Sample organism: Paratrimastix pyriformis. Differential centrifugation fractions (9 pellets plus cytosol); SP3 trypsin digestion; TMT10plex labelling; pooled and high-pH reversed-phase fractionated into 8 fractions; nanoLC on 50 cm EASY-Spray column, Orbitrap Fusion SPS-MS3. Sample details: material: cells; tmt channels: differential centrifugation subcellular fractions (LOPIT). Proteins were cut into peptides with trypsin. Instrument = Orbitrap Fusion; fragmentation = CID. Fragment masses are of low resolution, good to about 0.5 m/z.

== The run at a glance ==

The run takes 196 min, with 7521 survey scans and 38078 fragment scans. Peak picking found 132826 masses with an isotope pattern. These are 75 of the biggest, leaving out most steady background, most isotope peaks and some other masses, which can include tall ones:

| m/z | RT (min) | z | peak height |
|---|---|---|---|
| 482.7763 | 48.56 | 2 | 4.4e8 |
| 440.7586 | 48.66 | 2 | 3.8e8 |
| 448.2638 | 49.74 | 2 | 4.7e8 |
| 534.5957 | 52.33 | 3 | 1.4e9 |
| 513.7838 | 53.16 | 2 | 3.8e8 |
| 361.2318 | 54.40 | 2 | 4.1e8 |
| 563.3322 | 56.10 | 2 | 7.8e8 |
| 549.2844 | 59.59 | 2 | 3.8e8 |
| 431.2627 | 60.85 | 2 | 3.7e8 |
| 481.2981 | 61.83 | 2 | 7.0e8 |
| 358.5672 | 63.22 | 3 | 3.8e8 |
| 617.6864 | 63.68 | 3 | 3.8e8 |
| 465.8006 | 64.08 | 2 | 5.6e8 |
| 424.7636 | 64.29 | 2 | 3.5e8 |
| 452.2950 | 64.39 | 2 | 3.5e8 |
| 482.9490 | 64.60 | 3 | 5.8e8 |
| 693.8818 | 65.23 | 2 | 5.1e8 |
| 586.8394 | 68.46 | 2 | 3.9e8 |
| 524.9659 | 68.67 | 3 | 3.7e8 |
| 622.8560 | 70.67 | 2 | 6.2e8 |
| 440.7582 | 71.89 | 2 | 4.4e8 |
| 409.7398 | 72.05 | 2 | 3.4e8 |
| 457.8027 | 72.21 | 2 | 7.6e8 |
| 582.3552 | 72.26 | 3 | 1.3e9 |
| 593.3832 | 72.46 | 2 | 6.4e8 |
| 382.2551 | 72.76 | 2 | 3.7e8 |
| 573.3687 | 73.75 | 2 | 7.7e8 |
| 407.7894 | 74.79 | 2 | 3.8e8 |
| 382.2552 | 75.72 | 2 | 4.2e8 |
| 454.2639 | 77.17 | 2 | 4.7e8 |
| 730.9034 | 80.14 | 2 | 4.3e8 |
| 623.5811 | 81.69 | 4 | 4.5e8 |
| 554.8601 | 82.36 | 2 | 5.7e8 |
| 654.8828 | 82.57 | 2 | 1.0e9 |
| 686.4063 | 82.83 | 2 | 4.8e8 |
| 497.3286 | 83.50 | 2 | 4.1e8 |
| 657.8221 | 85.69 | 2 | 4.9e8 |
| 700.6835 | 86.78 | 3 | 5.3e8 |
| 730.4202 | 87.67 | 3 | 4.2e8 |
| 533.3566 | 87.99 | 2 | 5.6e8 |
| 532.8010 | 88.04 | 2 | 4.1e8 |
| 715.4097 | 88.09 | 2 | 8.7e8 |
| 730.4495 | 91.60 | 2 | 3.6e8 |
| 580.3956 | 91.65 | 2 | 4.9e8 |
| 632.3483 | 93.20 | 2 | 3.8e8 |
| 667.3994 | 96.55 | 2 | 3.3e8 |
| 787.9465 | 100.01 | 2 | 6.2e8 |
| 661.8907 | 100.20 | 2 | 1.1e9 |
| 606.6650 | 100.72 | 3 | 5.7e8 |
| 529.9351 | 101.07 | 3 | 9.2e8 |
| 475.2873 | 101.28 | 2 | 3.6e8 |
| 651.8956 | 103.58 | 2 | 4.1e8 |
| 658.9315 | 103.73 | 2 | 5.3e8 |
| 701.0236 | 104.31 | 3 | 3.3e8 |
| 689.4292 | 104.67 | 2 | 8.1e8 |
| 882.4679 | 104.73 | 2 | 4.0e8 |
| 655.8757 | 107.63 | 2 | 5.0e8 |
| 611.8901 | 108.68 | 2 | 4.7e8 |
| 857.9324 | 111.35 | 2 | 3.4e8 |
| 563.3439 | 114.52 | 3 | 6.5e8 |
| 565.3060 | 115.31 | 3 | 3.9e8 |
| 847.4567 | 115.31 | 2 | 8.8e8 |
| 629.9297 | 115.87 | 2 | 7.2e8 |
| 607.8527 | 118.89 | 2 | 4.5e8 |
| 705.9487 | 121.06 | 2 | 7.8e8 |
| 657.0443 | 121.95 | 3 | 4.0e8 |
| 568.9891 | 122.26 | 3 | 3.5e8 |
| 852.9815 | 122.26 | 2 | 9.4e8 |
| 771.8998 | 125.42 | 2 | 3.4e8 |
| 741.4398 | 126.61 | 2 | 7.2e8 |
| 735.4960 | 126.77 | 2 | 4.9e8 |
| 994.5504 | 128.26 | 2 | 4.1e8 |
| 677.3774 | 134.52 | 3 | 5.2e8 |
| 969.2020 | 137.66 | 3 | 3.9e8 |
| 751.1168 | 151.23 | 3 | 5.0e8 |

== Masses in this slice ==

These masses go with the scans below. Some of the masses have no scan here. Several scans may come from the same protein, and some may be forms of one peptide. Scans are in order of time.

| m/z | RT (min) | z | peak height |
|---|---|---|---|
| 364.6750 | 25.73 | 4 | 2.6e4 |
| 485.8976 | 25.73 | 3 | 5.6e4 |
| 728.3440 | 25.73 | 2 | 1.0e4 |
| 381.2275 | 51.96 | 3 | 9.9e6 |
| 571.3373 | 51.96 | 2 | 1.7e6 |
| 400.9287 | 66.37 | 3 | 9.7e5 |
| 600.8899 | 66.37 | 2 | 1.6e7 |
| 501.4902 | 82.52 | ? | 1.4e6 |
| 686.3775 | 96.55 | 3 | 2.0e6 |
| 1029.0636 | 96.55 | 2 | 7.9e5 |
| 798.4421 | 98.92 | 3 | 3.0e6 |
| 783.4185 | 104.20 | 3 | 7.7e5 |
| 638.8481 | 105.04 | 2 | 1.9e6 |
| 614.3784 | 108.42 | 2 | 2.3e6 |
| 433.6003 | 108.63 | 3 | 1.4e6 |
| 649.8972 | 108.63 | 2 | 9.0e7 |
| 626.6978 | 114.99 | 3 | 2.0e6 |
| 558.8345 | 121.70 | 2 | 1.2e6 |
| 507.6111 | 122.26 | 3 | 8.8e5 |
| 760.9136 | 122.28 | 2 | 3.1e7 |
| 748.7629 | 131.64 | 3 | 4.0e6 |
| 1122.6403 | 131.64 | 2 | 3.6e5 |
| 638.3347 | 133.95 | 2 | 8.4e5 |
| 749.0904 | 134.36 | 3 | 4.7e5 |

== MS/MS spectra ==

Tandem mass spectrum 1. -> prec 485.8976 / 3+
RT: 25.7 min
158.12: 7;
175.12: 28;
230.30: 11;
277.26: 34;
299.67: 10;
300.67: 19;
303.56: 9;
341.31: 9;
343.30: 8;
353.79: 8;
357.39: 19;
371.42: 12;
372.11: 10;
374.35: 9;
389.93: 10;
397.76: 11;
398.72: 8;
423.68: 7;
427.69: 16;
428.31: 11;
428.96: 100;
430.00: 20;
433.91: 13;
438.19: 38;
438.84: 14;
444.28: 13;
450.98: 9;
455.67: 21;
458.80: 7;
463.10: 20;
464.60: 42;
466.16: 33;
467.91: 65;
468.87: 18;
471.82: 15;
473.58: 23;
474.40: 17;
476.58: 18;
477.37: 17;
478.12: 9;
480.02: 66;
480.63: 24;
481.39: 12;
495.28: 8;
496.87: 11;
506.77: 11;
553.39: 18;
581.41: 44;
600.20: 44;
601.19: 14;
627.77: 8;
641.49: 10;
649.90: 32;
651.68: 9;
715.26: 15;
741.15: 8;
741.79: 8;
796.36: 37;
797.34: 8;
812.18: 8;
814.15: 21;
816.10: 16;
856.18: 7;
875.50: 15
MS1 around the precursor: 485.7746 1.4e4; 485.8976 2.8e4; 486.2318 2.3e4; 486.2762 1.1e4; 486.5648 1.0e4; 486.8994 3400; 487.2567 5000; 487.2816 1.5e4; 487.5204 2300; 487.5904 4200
Annotated peaks: 175.12 y1; 463.10 y3; 600.20 y4; 300.67 y4^2; 715.26 y5; 875.50 y6; 438.19 y6^2; 506.77 y7^2; 343.30 b1; 444.28 b2; 581.41 b3; 371.42 b4^2; 856.18 b5; 428.96 b5^2; 641.49 b8^2; 158.12 y1-17; 553.39 a3; 480.02 precursor-18^3; 601.19 y4 iso1
Best candidate: (+229.16)-LTHC(+57.02)DHC(+57.02)QR
Est. probability: 99%

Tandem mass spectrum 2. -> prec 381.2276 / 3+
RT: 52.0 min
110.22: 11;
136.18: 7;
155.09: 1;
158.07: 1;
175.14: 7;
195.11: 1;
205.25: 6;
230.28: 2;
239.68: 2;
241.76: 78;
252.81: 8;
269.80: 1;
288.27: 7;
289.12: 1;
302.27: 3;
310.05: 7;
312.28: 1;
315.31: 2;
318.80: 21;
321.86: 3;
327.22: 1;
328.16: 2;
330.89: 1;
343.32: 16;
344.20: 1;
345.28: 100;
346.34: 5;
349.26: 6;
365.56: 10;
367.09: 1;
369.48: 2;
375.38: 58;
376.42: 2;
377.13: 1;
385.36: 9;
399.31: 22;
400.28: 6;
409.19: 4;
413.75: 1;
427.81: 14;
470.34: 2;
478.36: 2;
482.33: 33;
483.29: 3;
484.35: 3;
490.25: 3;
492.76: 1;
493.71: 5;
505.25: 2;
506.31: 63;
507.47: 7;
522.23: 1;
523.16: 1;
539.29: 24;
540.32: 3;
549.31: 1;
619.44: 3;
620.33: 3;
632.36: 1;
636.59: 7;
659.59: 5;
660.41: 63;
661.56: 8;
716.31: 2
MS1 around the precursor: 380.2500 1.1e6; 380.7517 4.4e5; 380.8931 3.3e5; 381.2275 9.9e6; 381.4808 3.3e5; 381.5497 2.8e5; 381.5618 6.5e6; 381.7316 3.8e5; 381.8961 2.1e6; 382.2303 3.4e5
Annotated peaks: 175.14 y1; 288.27 y2; 345.28 y3; 482.33 y4; 241.76 y4^2; 539.29 y5; 318.80 y6^2; 343.32 b1; 506.31 b2; 660.41 b4; 399.31 b5^2; 427.81 b6^2; 484.35 b7^2; 315.31 a1; 375.38 precursor-18^3; 110.22 immonium H; 136.18 immonium Y; 483.29 y4 iso1; 507.47 b2 iso1; 540.32 y5 iso1; 661.56 b4 iso1
Best candidate: (+229.16)-IYPGHGIR
Est. probability: 99%

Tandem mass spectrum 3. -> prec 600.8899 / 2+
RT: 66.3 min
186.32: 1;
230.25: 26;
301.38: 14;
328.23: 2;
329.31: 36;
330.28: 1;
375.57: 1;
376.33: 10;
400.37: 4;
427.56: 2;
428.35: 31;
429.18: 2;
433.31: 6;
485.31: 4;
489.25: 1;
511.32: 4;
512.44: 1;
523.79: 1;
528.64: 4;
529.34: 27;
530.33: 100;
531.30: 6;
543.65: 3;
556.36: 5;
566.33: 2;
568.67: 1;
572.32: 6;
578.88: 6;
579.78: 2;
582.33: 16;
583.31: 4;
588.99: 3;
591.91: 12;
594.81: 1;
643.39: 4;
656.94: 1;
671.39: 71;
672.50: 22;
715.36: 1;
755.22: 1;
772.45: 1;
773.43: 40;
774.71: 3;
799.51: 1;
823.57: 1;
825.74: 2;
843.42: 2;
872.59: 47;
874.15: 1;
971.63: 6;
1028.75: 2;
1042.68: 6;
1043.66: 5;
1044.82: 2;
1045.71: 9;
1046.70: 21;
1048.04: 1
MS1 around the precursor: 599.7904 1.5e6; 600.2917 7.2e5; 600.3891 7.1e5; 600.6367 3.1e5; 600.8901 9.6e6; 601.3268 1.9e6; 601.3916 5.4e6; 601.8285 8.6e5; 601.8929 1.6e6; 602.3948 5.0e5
Annotated peaks: 376.33 y1; 433.31 y2; 530.33 y3; 672.50 y5; 773.43 y6; 872.59 y7; 329.31 b1; 428.35 b2; 529.34 b3; 671.39 b5; 511.32 b3-18; 582.33 b4-18; 400.37 a2; 643.39 a5; 301.38 y4^2 or a1; 591.91 precursor-18^2; 429.18 b2 iso1; 531.30 y3 iso1; 583.31 b4-18 iso1
Best candidate: (+229.16)-VVTAAPGK(+229.16)
Est. probability: 99%

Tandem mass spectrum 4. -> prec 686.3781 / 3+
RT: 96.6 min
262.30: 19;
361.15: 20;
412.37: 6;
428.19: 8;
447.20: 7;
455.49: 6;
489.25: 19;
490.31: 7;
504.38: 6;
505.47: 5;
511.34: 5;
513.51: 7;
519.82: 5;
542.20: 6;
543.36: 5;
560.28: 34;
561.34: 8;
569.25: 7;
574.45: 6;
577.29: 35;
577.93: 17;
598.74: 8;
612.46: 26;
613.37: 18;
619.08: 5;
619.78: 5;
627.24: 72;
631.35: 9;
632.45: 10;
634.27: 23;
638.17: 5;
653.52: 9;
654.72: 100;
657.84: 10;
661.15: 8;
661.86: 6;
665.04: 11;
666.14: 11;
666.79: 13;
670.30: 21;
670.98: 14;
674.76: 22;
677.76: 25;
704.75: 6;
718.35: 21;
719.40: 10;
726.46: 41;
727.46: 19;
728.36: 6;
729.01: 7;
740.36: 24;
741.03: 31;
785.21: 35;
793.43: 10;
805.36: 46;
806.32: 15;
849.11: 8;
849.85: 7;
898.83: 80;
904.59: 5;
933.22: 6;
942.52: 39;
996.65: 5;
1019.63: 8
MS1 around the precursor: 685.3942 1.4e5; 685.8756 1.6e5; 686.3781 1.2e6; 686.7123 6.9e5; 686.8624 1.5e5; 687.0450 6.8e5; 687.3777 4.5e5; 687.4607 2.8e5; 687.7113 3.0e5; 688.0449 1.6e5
Annotated peaks: 361.15 y3; 489.25 y4; 560.28 y5; 631.35 y6; 718.35 y7; 805.36 y8; 904.59 y9; 1019.63 y10; 574.45 y11^2; 666.79 y13^2; 612.46 b4; 726.46 b5; 577.29 b9^2; 627.24 b10^2; 670.30 b11^2; 785.21 b14^2; 849.11 b15^2; 898.83 b16^2; 542.20 y5-18; 740.36 b13-18^2; 490.31 y4 iso1; 561.34 y5 iso1; 719.40 y7 iso1; 727.46 b5 iso1; 806.32 y8 iso1
Best candidate: (+229.16)-VIAVNPSQDVSSAAQVSR
Est. probability: 99%

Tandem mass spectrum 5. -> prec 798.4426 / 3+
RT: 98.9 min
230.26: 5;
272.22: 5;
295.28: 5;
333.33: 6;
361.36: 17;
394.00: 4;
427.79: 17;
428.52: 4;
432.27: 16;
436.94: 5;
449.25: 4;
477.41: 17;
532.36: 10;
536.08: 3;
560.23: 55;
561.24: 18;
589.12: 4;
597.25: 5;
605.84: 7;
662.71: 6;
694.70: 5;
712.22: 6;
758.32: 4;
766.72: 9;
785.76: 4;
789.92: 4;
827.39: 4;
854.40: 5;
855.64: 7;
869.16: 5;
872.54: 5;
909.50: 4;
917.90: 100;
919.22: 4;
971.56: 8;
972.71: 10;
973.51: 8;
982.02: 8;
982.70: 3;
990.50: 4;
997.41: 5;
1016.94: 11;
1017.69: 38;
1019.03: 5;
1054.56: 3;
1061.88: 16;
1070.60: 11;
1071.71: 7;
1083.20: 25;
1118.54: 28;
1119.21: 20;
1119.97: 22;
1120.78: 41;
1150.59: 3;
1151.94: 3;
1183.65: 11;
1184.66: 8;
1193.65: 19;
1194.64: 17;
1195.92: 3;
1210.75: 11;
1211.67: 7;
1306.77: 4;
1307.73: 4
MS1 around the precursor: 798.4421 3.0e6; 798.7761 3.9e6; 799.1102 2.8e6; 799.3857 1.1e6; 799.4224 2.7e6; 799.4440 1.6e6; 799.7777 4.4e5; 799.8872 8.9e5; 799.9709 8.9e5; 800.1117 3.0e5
Annotated peaks: 272.22 y2; 1210.75 y10; 605.84 y10^2; 662.71 y11^2; 712.22 y12^2; 869.16 y15^2; 917.90 y16^2; 982.02 y17^2; 1016.94 y18^2; 361.36 b1; 432.27 b2; 560.23 b3; 872.54 b6; 971.56 b7; 1070.60 b8; 1183.65 b9; 1061.88 b17^2; 997.41 y8-17; 1193.65 y10-17; 972.71 y17-18^2; 854.40 b6-18; 333.33 a1; 532.36 a3; 561.24 b3 iso1; 1071.71 b8 iso1; 1184.66 b9 iso1; 1194.64 y10-17 iso1; 1211.67 y10 iso1
Best candidate: (+229.16)-MAQPQSVVLPVMQQAQRPR
Est. probability: 99%

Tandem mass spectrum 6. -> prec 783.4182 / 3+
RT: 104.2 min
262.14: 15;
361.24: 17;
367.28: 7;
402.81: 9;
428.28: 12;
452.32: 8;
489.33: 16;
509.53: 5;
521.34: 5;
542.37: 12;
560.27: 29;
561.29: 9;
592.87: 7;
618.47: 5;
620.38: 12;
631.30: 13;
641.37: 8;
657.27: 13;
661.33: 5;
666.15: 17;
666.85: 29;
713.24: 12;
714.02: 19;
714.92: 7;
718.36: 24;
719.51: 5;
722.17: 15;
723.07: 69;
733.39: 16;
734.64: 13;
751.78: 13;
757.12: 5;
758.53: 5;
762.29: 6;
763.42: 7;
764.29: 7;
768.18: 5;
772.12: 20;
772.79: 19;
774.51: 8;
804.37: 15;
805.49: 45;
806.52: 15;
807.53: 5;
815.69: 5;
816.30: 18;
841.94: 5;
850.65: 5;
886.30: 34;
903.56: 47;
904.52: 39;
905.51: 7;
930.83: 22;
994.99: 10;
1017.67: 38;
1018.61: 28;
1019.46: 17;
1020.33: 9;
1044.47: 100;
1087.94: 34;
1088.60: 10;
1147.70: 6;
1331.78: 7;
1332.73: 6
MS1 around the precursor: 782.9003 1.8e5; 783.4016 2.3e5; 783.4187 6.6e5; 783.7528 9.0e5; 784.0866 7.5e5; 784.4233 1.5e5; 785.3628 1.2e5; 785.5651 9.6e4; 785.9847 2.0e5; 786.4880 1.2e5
Relative to scan 4, the neutral mass is about 291.12 Da heavier. The peaks in common include scan 4's y3, y4, y5, y6, y7 and y8. Shifted by that mass, divided by the ion's charge: scan 4's b4 to 903.56 (b6 here), b5 to 1017.67 (b7 here), b9^2 to 723.07 (b11^2 here), b11^2 to 816.30 (b13^2 here), b14^2 to 930.83 (b16^2 here).
Annotated peaks: 262.14 y2; 361.24 y3; 489.33 y4; 560.27 y5; 631.30 y6; 718.36 y7; 805.49 y8; 1147.70 y11; 1331.78 y13; 521.34 b2; 620.38 b3; 733.39 b4; 804.37 b5; 903.56 b6; 1017.67 b7; 723.07 b11^2; 816.30 b13^2; 930.83 b16^2; 994.99 b17^2; 1044.47 b18^2; 1087.94 b19^2; 542.37 y5-18; 714.02 b11-18^2; 763.42 b12-18^2; 850.65 b14-18^2; 772.79 y15^2 or b12^2; 561.29 y5 iso1; 719.51 y7 iso1; 806.52 y8 iso1; 1018.61 b7 iso1; 1332.73 y13 iso1
Best candidate: (+229.16)-YQVIAVNPSQDVSSAAQVSR
Est. probability: 99%

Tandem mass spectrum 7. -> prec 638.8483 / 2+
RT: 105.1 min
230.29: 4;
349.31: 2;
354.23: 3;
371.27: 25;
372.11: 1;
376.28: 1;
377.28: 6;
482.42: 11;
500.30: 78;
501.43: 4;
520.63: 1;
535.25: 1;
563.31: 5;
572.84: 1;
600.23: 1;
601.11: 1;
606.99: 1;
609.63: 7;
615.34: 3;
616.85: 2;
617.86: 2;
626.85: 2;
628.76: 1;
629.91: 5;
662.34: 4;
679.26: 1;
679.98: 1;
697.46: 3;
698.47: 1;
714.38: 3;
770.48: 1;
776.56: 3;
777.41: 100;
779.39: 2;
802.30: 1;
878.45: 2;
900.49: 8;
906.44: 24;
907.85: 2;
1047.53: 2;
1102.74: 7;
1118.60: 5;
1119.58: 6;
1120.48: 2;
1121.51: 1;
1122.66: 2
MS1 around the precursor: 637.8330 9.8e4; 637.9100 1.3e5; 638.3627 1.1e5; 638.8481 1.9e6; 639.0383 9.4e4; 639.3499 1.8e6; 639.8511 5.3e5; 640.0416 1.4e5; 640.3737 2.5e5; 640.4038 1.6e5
Annotated peaks: 371.27 y3; 500.30 y4; 615.34 y5; 714.38 y6; 900.49 y7; 377.28 b1; 563.31 b2; 662.34 b3; 777.41 b4; 906.44 b5; 1102.74 b7; 354.23 y3-17; 482.42 y4-18; 697.46 y6-17; 629.91 precursor-18^2; 372.11 y3 iso1; 501.43 y4 iso1; 698.47 y6-17 iso1
Best candidate: (+229.16)-FWVDEPVR
Est. probability: 99%

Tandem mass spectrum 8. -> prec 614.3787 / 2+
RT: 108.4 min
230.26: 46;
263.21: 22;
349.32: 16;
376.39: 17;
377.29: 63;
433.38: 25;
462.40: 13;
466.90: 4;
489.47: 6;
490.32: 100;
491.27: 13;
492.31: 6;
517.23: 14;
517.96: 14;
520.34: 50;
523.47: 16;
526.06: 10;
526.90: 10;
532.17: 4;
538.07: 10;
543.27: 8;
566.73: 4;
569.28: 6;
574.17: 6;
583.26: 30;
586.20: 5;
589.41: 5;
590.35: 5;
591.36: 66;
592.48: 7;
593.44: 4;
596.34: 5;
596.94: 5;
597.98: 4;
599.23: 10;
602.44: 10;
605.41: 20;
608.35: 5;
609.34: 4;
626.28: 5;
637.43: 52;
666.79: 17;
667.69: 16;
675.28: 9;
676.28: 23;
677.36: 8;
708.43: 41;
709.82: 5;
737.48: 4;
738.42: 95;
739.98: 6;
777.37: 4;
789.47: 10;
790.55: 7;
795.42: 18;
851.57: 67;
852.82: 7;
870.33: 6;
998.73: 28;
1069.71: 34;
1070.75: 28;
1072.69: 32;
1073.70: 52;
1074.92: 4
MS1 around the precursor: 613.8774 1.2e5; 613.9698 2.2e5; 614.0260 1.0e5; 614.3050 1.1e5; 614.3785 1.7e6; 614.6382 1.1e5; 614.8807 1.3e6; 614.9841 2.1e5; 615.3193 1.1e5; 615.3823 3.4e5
Annotated peaks: 376.39 y1; 433.38 y2; 520.34 y3; 591.36 y4; 738.42 y5; 851.57 y6; 377.29 b1; 490.32 b2; 637.43 b3; 708.43 b4; 795.42 b5; 777.37 b5-18; 349.32 a1; 462.40 a2; 605.41 precursor-18^2; 491.27 b2 iso1; 592.48 y4 iso1
Best candidate: (+229.16)-FLFASGK(+229.16)
Est. probability: 99%

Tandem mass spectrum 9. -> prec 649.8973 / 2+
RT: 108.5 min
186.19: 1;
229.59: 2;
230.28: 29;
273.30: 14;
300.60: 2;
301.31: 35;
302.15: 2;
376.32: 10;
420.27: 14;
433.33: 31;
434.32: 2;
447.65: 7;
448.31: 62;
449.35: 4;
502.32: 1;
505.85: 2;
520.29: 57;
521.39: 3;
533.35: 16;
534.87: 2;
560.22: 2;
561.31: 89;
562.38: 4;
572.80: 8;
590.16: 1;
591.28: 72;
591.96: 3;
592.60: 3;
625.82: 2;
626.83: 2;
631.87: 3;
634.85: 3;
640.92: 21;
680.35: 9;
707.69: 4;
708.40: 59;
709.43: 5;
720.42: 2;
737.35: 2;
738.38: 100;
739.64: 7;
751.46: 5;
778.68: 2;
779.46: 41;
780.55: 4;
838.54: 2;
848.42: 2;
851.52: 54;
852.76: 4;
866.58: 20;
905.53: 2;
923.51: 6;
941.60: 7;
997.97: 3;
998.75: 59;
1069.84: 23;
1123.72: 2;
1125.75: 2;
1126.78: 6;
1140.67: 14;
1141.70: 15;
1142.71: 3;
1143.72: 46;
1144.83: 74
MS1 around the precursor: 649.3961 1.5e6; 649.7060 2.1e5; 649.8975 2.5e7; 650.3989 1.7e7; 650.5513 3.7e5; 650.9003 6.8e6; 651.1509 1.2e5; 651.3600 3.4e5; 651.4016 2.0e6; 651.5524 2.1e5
Relative to scan 8, this peptide measures about 71.04 Da heavier. Shared peaks include that scan's y1, y2, y3, y4, y5 and y6. Moved by the same mass: that scan's b1 to 448.31 (b2 here), b2 to 561.31 (b3 here), b3 to 708.40 (b4 here), b4 to 779.46 (b5 here), b5 to 866.58 (b6 here).
Annotated peaks: 376.32 y1; 433.33 y2; 520.29 y3; 591.28 y4; 738.38 y5; 851.52 y6; 998.75 y7; 301.31 b1; 448.31 b2; 561.31 b3; 708.40 b4; 779.46 b5; 866.58 b6; 923.51 b7; 502.32 y3-18; 720.42 y5-18; 905.53 b7-18; 273.30 a1; 420.27 a2; 533.35 a3; 680.35 a4; 751.46 a5; 838.54 a6; 640.92 precursor-18^2; 434.32 y2 iso1; 449.35 b2 iso1; 521.39 y3 iso1; 562.38 b3 iso1; 709.43 b4 iso1; 780.55 b5 iso1
Best candidate: (+229.16)-AFLFASGK(+229.16)
Est. probability: 99%

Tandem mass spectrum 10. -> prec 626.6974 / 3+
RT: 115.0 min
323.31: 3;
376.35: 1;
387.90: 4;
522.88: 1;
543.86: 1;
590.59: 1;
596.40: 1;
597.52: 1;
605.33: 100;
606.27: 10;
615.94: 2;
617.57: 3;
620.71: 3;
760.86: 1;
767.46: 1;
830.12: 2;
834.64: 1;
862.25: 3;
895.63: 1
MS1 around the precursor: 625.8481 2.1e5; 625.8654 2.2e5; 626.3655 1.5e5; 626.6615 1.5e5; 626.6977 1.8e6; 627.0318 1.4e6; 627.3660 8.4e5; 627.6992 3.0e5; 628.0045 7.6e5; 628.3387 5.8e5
Annotated peaks: 323.31 y3^2; 387.90 y4^2; 620.71 precursor-18^3
Best candidate: (+229.16)-DIIGM(+15.99)TLDEIRK(+229.16)
Est. probability: 90%

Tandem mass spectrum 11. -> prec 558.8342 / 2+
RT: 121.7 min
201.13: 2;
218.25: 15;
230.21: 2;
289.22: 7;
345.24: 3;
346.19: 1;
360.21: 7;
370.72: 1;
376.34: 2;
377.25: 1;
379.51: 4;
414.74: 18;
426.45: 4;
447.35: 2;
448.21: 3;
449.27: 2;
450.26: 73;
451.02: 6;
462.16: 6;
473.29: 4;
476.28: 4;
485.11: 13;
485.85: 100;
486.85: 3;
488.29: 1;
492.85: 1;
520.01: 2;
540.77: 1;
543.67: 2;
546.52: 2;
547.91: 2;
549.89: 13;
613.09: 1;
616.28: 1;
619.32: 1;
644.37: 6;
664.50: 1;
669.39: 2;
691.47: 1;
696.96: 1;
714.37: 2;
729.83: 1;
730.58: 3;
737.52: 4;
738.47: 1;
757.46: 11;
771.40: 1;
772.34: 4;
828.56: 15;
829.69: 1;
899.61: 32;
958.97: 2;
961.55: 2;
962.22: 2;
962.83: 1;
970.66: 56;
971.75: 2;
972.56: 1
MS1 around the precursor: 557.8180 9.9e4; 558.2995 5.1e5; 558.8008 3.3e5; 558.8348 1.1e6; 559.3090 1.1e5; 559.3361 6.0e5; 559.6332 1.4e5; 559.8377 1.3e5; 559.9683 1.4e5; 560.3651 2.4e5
Annotated peaks: 218.25 y2; 289.22 y3; 360.21 y4; 473.29 y5; 669.39 y7; 448.21 b2; 644.37 b4; 757.46 b5; 828.56 b6; 899.61 b7; 970.66 b8; 549.89 precursor-18^2; 829.69 b6 iso1; 971.75 b8 iso1
Best candidate: (+229.16)-FAPVIAAAQ
Est. probability: 99%

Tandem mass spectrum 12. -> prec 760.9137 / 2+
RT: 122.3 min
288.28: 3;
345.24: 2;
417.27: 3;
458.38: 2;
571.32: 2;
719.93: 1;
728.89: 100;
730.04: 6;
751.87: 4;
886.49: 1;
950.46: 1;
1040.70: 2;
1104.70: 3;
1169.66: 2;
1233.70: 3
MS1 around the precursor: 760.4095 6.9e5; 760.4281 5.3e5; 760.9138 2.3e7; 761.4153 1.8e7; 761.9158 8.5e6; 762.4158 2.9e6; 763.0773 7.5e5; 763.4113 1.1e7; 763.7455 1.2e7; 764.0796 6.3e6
Annotated peaks: 288.28 y2; 417.27 y3; 345.24 b1; 458.38 b2; 571.32 b3; 1104.70 b8; 1233.70 b9; 751.87 precursor-18^2
Best candidate: (+229.16)-DIIGM(+15.99)TLDEIR
Est. probability: 99%

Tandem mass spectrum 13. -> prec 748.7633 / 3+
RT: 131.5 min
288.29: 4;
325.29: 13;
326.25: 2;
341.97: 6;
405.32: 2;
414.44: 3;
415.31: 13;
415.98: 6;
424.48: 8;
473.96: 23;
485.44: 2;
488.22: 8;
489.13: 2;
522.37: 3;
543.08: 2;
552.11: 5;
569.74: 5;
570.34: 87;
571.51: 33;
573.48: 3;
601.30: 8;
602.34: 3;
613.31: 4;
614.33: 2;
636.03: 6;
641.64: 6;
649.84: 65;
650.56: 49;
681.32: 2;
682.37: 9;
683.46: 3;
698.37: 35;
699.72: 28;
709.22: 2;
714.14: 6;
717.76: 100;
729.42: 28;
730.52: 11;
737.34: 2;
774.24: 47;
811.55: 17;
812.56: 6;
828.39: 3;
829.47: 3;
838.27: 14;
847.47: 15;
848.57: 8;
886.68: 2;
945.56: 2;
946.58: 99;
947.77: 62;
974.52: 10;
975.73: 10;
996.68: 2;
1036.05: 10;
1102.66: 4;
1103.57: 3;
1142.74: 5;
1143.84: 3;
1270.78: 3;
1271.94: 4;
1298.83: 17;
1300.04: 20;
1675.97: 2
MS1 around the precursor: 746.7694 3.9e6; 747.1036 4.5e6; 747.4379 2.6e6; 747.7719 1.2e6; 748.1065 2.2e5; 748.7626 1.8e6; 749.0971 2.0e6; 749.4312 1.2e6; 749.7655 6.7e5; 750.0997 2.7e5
Annotated peaks: 288.29 y2; 570.34 y5; 698.37 y6; 811.55 y7; 974.52 y8; 1102.66 y9; 601.30 y10^2; 1298.83 y11; 649.84 y11^2; 699.72 y12^2; 414.44 b2; 485.44 b3; 613.31 b4; 847.47 b6; 424.48 b6^2; 946.58 b7; 473.96 b7^2; 1142.74 b9; 1270.78 b10; 636.03 b10^2; 717.76 b11^2; 774.24 b12^2; 838.27 b13^2; 886.68 b14^2; 1036.05 b17^2; 681.32 y6-17; 682.37 b5-18; 571.51 y5 iso1; 614.33 b4 iso1; 812.56 y7 iso1; 848.57 b6 iso1; 947.77 b7 iso1; 1103.57 y9 iso1; 1143.84 b9 iso1
Best candidate: (+229.16)-IAAQSFVPVQYIQPGQIR
Est. probability: 99%

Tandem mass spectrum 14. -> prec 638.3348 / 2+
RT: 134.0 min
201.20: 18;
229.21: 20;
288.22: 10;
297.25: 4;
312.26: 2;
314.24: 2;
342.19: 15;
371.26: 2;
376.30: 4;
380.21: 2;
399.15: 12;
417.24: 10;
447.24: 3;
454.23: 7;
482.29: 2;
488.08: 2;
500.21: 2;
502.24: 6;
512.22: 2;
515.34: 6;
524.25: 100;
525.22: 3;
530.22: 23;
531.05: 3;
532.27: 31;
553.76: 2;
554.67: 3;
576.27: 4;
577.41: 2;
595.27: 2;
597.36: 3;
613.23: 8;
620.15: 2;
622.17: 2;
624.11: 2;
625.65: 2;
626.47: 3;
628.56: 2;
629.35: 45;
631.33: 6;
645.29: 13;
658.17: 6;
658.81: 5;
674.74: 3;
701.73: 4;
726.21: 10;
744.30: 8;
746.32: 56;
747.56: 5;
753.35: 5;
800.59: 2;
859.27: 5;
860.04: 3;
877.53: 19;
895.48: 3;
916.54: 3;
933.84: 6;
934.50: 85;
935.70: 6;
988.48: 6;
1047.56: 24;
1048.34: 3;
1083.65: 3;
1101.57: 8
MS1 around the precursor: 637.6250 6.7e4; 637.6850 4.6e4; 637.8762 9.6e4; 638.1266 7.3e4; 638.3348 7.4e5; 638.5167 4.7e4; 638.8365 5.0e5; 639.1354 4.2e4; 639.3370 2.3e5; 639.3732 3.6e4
Compared with scan 12, the neutral mass is about 245.16 Da lighter. Shared peaks include that scan's y2 and y3. Moved by the same mass: scan 12's b9 to 988.48.
Annotated peaks: 288.22 y2; 417.24 y3; 532.27 y4; 645.29 y5; 746.32 y6; 877.53 y7; 934.50 y8; 1047.56 y9; 524.25 y9^2; 229.21 b2; 342.19 b3; 399.15 b4; 530.22 b5; 631.33 b6; 744.30 b7; 988.48 b9; 1101.57 b10; 916.54 y8-18; 512.22 b5-18; 613.23 b6-18; 1083.65 b10-18; 201.20 a2; 314.24 a3; 502.24 a5; 629.35 precursor-18^2; 531.05 b5 iso1; 935.70 y8 iso1
Best candidate: DIIGMTLDEIR
Est. probability: 99%

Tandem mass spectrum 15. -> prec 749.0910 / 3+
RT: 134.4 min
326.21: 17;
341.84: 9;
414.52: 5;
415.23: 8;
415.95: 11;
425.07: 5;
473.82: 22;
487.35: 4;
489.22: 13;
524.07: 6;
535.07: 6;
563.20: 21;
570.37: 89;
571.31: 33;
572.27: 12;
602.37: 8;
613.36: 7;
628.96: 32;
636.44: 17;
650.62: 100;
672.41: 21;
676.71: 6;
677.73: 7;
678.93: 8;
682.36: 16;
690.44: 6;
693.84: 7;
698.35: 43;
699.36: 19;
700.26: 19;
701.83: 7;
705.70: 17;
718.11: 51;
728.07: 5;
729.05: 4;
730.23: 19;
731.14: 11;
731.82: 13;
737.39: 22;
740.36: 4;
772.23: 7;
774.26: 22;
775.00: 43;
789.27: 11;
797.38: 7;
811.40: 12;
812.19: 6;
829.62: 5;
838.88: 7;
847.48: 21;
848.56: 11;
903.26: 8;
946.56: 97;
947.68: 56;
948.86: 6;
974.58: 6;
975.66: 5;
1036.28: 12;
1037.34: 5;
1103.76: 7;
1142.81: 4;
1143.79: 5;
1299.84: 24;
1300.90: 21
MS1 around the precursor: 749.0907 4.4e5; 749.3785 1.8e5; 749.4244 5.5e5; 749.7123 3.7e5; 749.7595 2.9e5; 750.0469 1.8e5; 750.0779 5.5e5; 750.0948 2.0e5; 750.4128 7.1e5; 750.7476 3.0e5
Against scan 13, the neutral mass is about 0.98 Da heavier. Recurring here: that scan's b10^2, b11^2, b12^2, b17^2, y5, y6, y7 and y8.
Annotated peaks: 570.37 y5; 698.35 y6; 811.40 y7; 974.58 y8; 1299.84 y11; 650.62 y11^2; 613.36 b4; 847.48 b6; 946.56 b7; 473.82 b7^2; 1142.81 b9; 636.44 b10^2; 718.11 b11^2; 774.26 b12^2; 1036.28 b17^2; 682.36 b5-18; 672.41 a5; 700.26 y12^2 or b5; 571.31 y5 iso1; 699.36 y6 iso1; 848.56 b6 iso1; 947.68 b7 iso1; 1300.90 y11 iso1
Best candidate: (+229.16)-IAAQSFVPVQ(+0.98)YIQPGQIR
Est. probability: 95%

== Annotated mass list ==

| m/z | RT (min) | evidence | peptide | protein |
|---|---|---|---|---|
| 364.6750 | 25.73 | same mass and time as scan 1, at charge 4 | (+229.16)-LTHC(+57.02)DHC(+57.02)QR | Protein ARV (A0ABQ8UI20) |
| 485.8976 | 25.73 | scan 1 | (+229.16)-LTHC(+57.02)DHC(+57.02)QR | Protein ARV (A0ABQ8UI20) |
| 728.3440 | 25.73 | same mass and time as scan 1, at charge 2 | (+229.16)-LTHC(+57.02)DHC(+57.02)QR | Protein ARV (A0ABQ8UI20) |
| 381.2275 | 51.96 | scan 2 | (+229.16)-IYPGHGIR | Protein ARV (A0ABQ8UI20) |
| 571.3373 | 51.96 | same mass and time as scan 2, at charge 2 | (+229.16)-IYPGHGIR | Protein ARV (A0ABQ8UI20) |
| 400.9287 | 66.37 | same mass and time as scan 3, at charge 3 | (+229.16)-VVTAAPGK(+229.16) | Uncharacterized protein (A0ABQ8UHU9) |
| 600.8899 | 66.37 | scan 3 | (+229.16)-VVTAAPGK(+229.16) | Uncharacterized protein (A0ABQ8UHU9) |
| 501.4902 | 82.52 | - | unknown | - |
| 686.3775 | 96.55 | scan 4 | (+229.16)-VIAVNPSQDVSSAAQVSR | Uncharacterized protein (A0ABQ8UHU9) |
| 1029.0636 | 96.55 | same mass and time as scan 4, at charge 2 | (+229.16)-VIAVNPSQDVSSAAQVSR | Uncharacterized protein (A0ABQ8UHU9) |
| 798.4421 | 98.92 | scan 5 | (+229.16)-MAQPQSVVLPVMQQAQRPR | Uncharacterized protein (A0ABQ8UHU9) |
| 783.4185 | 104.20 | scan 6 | (+229.16)-YQVIAVNPSQDVSSAAQVSR | Uncharacterized protein (A0ABQ8UHU9) |
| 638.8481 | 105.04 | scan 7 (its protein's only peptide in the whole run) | (+229.16)-FWVDEPVR | Phospholipase D (A0ABQ8UET4) (rests on one peptide) |
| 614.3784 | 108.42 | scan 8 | (+229.16)-FLFASGK(+229.16) | Protein ARV (A0ABQ8UI20) |
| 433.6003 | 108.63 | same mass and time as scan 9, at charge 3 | (+229.16)-AFLFASGK(+229.16) | Protein ARV (A0ABQ8UI20) |
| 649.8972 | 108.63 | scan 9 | (+229.16)-AFLFASGK(+229.16) | Protein ARV (A0ABQ8UI20) |
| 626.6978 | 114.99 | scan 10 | (+229.16)-DIIGM(+15.99)TLDEIRK(+229.16) | Protein ARV (A0ABQ8UI20) |
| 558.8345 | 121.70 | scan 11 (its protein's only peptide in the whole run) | (+229.16)-FAPVIAAAQ | Hydroxylamine reductase (A0ABQ8UZS3) (rests on one peptide) |
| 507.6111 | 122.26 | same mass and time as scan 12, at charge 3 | (+229.16)-DIIGM(+15.99)TLDEIR | Protein ARV (A0ABQ8UI20) |
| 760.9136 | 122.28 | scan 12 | (+229.16)-DIIGM(+15.99)TLDEIR | Protein ARV (A0ABQ8UI20) |
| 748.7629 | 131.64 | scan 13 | (+229.16)-IAAQSFVPVQYIQPGQIR | Uncharacterized protein (A0ABQ8UHU9) |
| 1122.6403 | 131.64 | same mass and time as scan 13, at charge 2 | (+229.16)-IAAQSFVPVQYIQPGQIR | Uncharacterized protein (A0ABQ8UHU9) |
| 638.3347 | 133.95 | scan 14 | DIIGMTLDEIR | Protein ARV (A0ABQ8UI20) |
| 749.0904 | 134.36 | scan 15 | (+229.16)-IAAQSFVPVQ(+0.98)YIQPGQIR | Uncharacterized protein (A0ABQ8UHU9) |

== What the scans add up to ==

- Scans 1, 2, 8, 9, 10, 12 and 14: 6 peptides of Protein ARV (PAPYR_5407, A0ABQ8UI20). These scans cover residues 43-51, 379-386, 394-401 and 447-458 of its 508 residues.
- Scans 3, 4, 5, 6, 13 and 15: 5 peptides of Uncharacterized protein (PAPYR_5337, A0ABQ8UHU9). These scans cover residues 5-24, 65-90 and 170-188 of its 212 residues.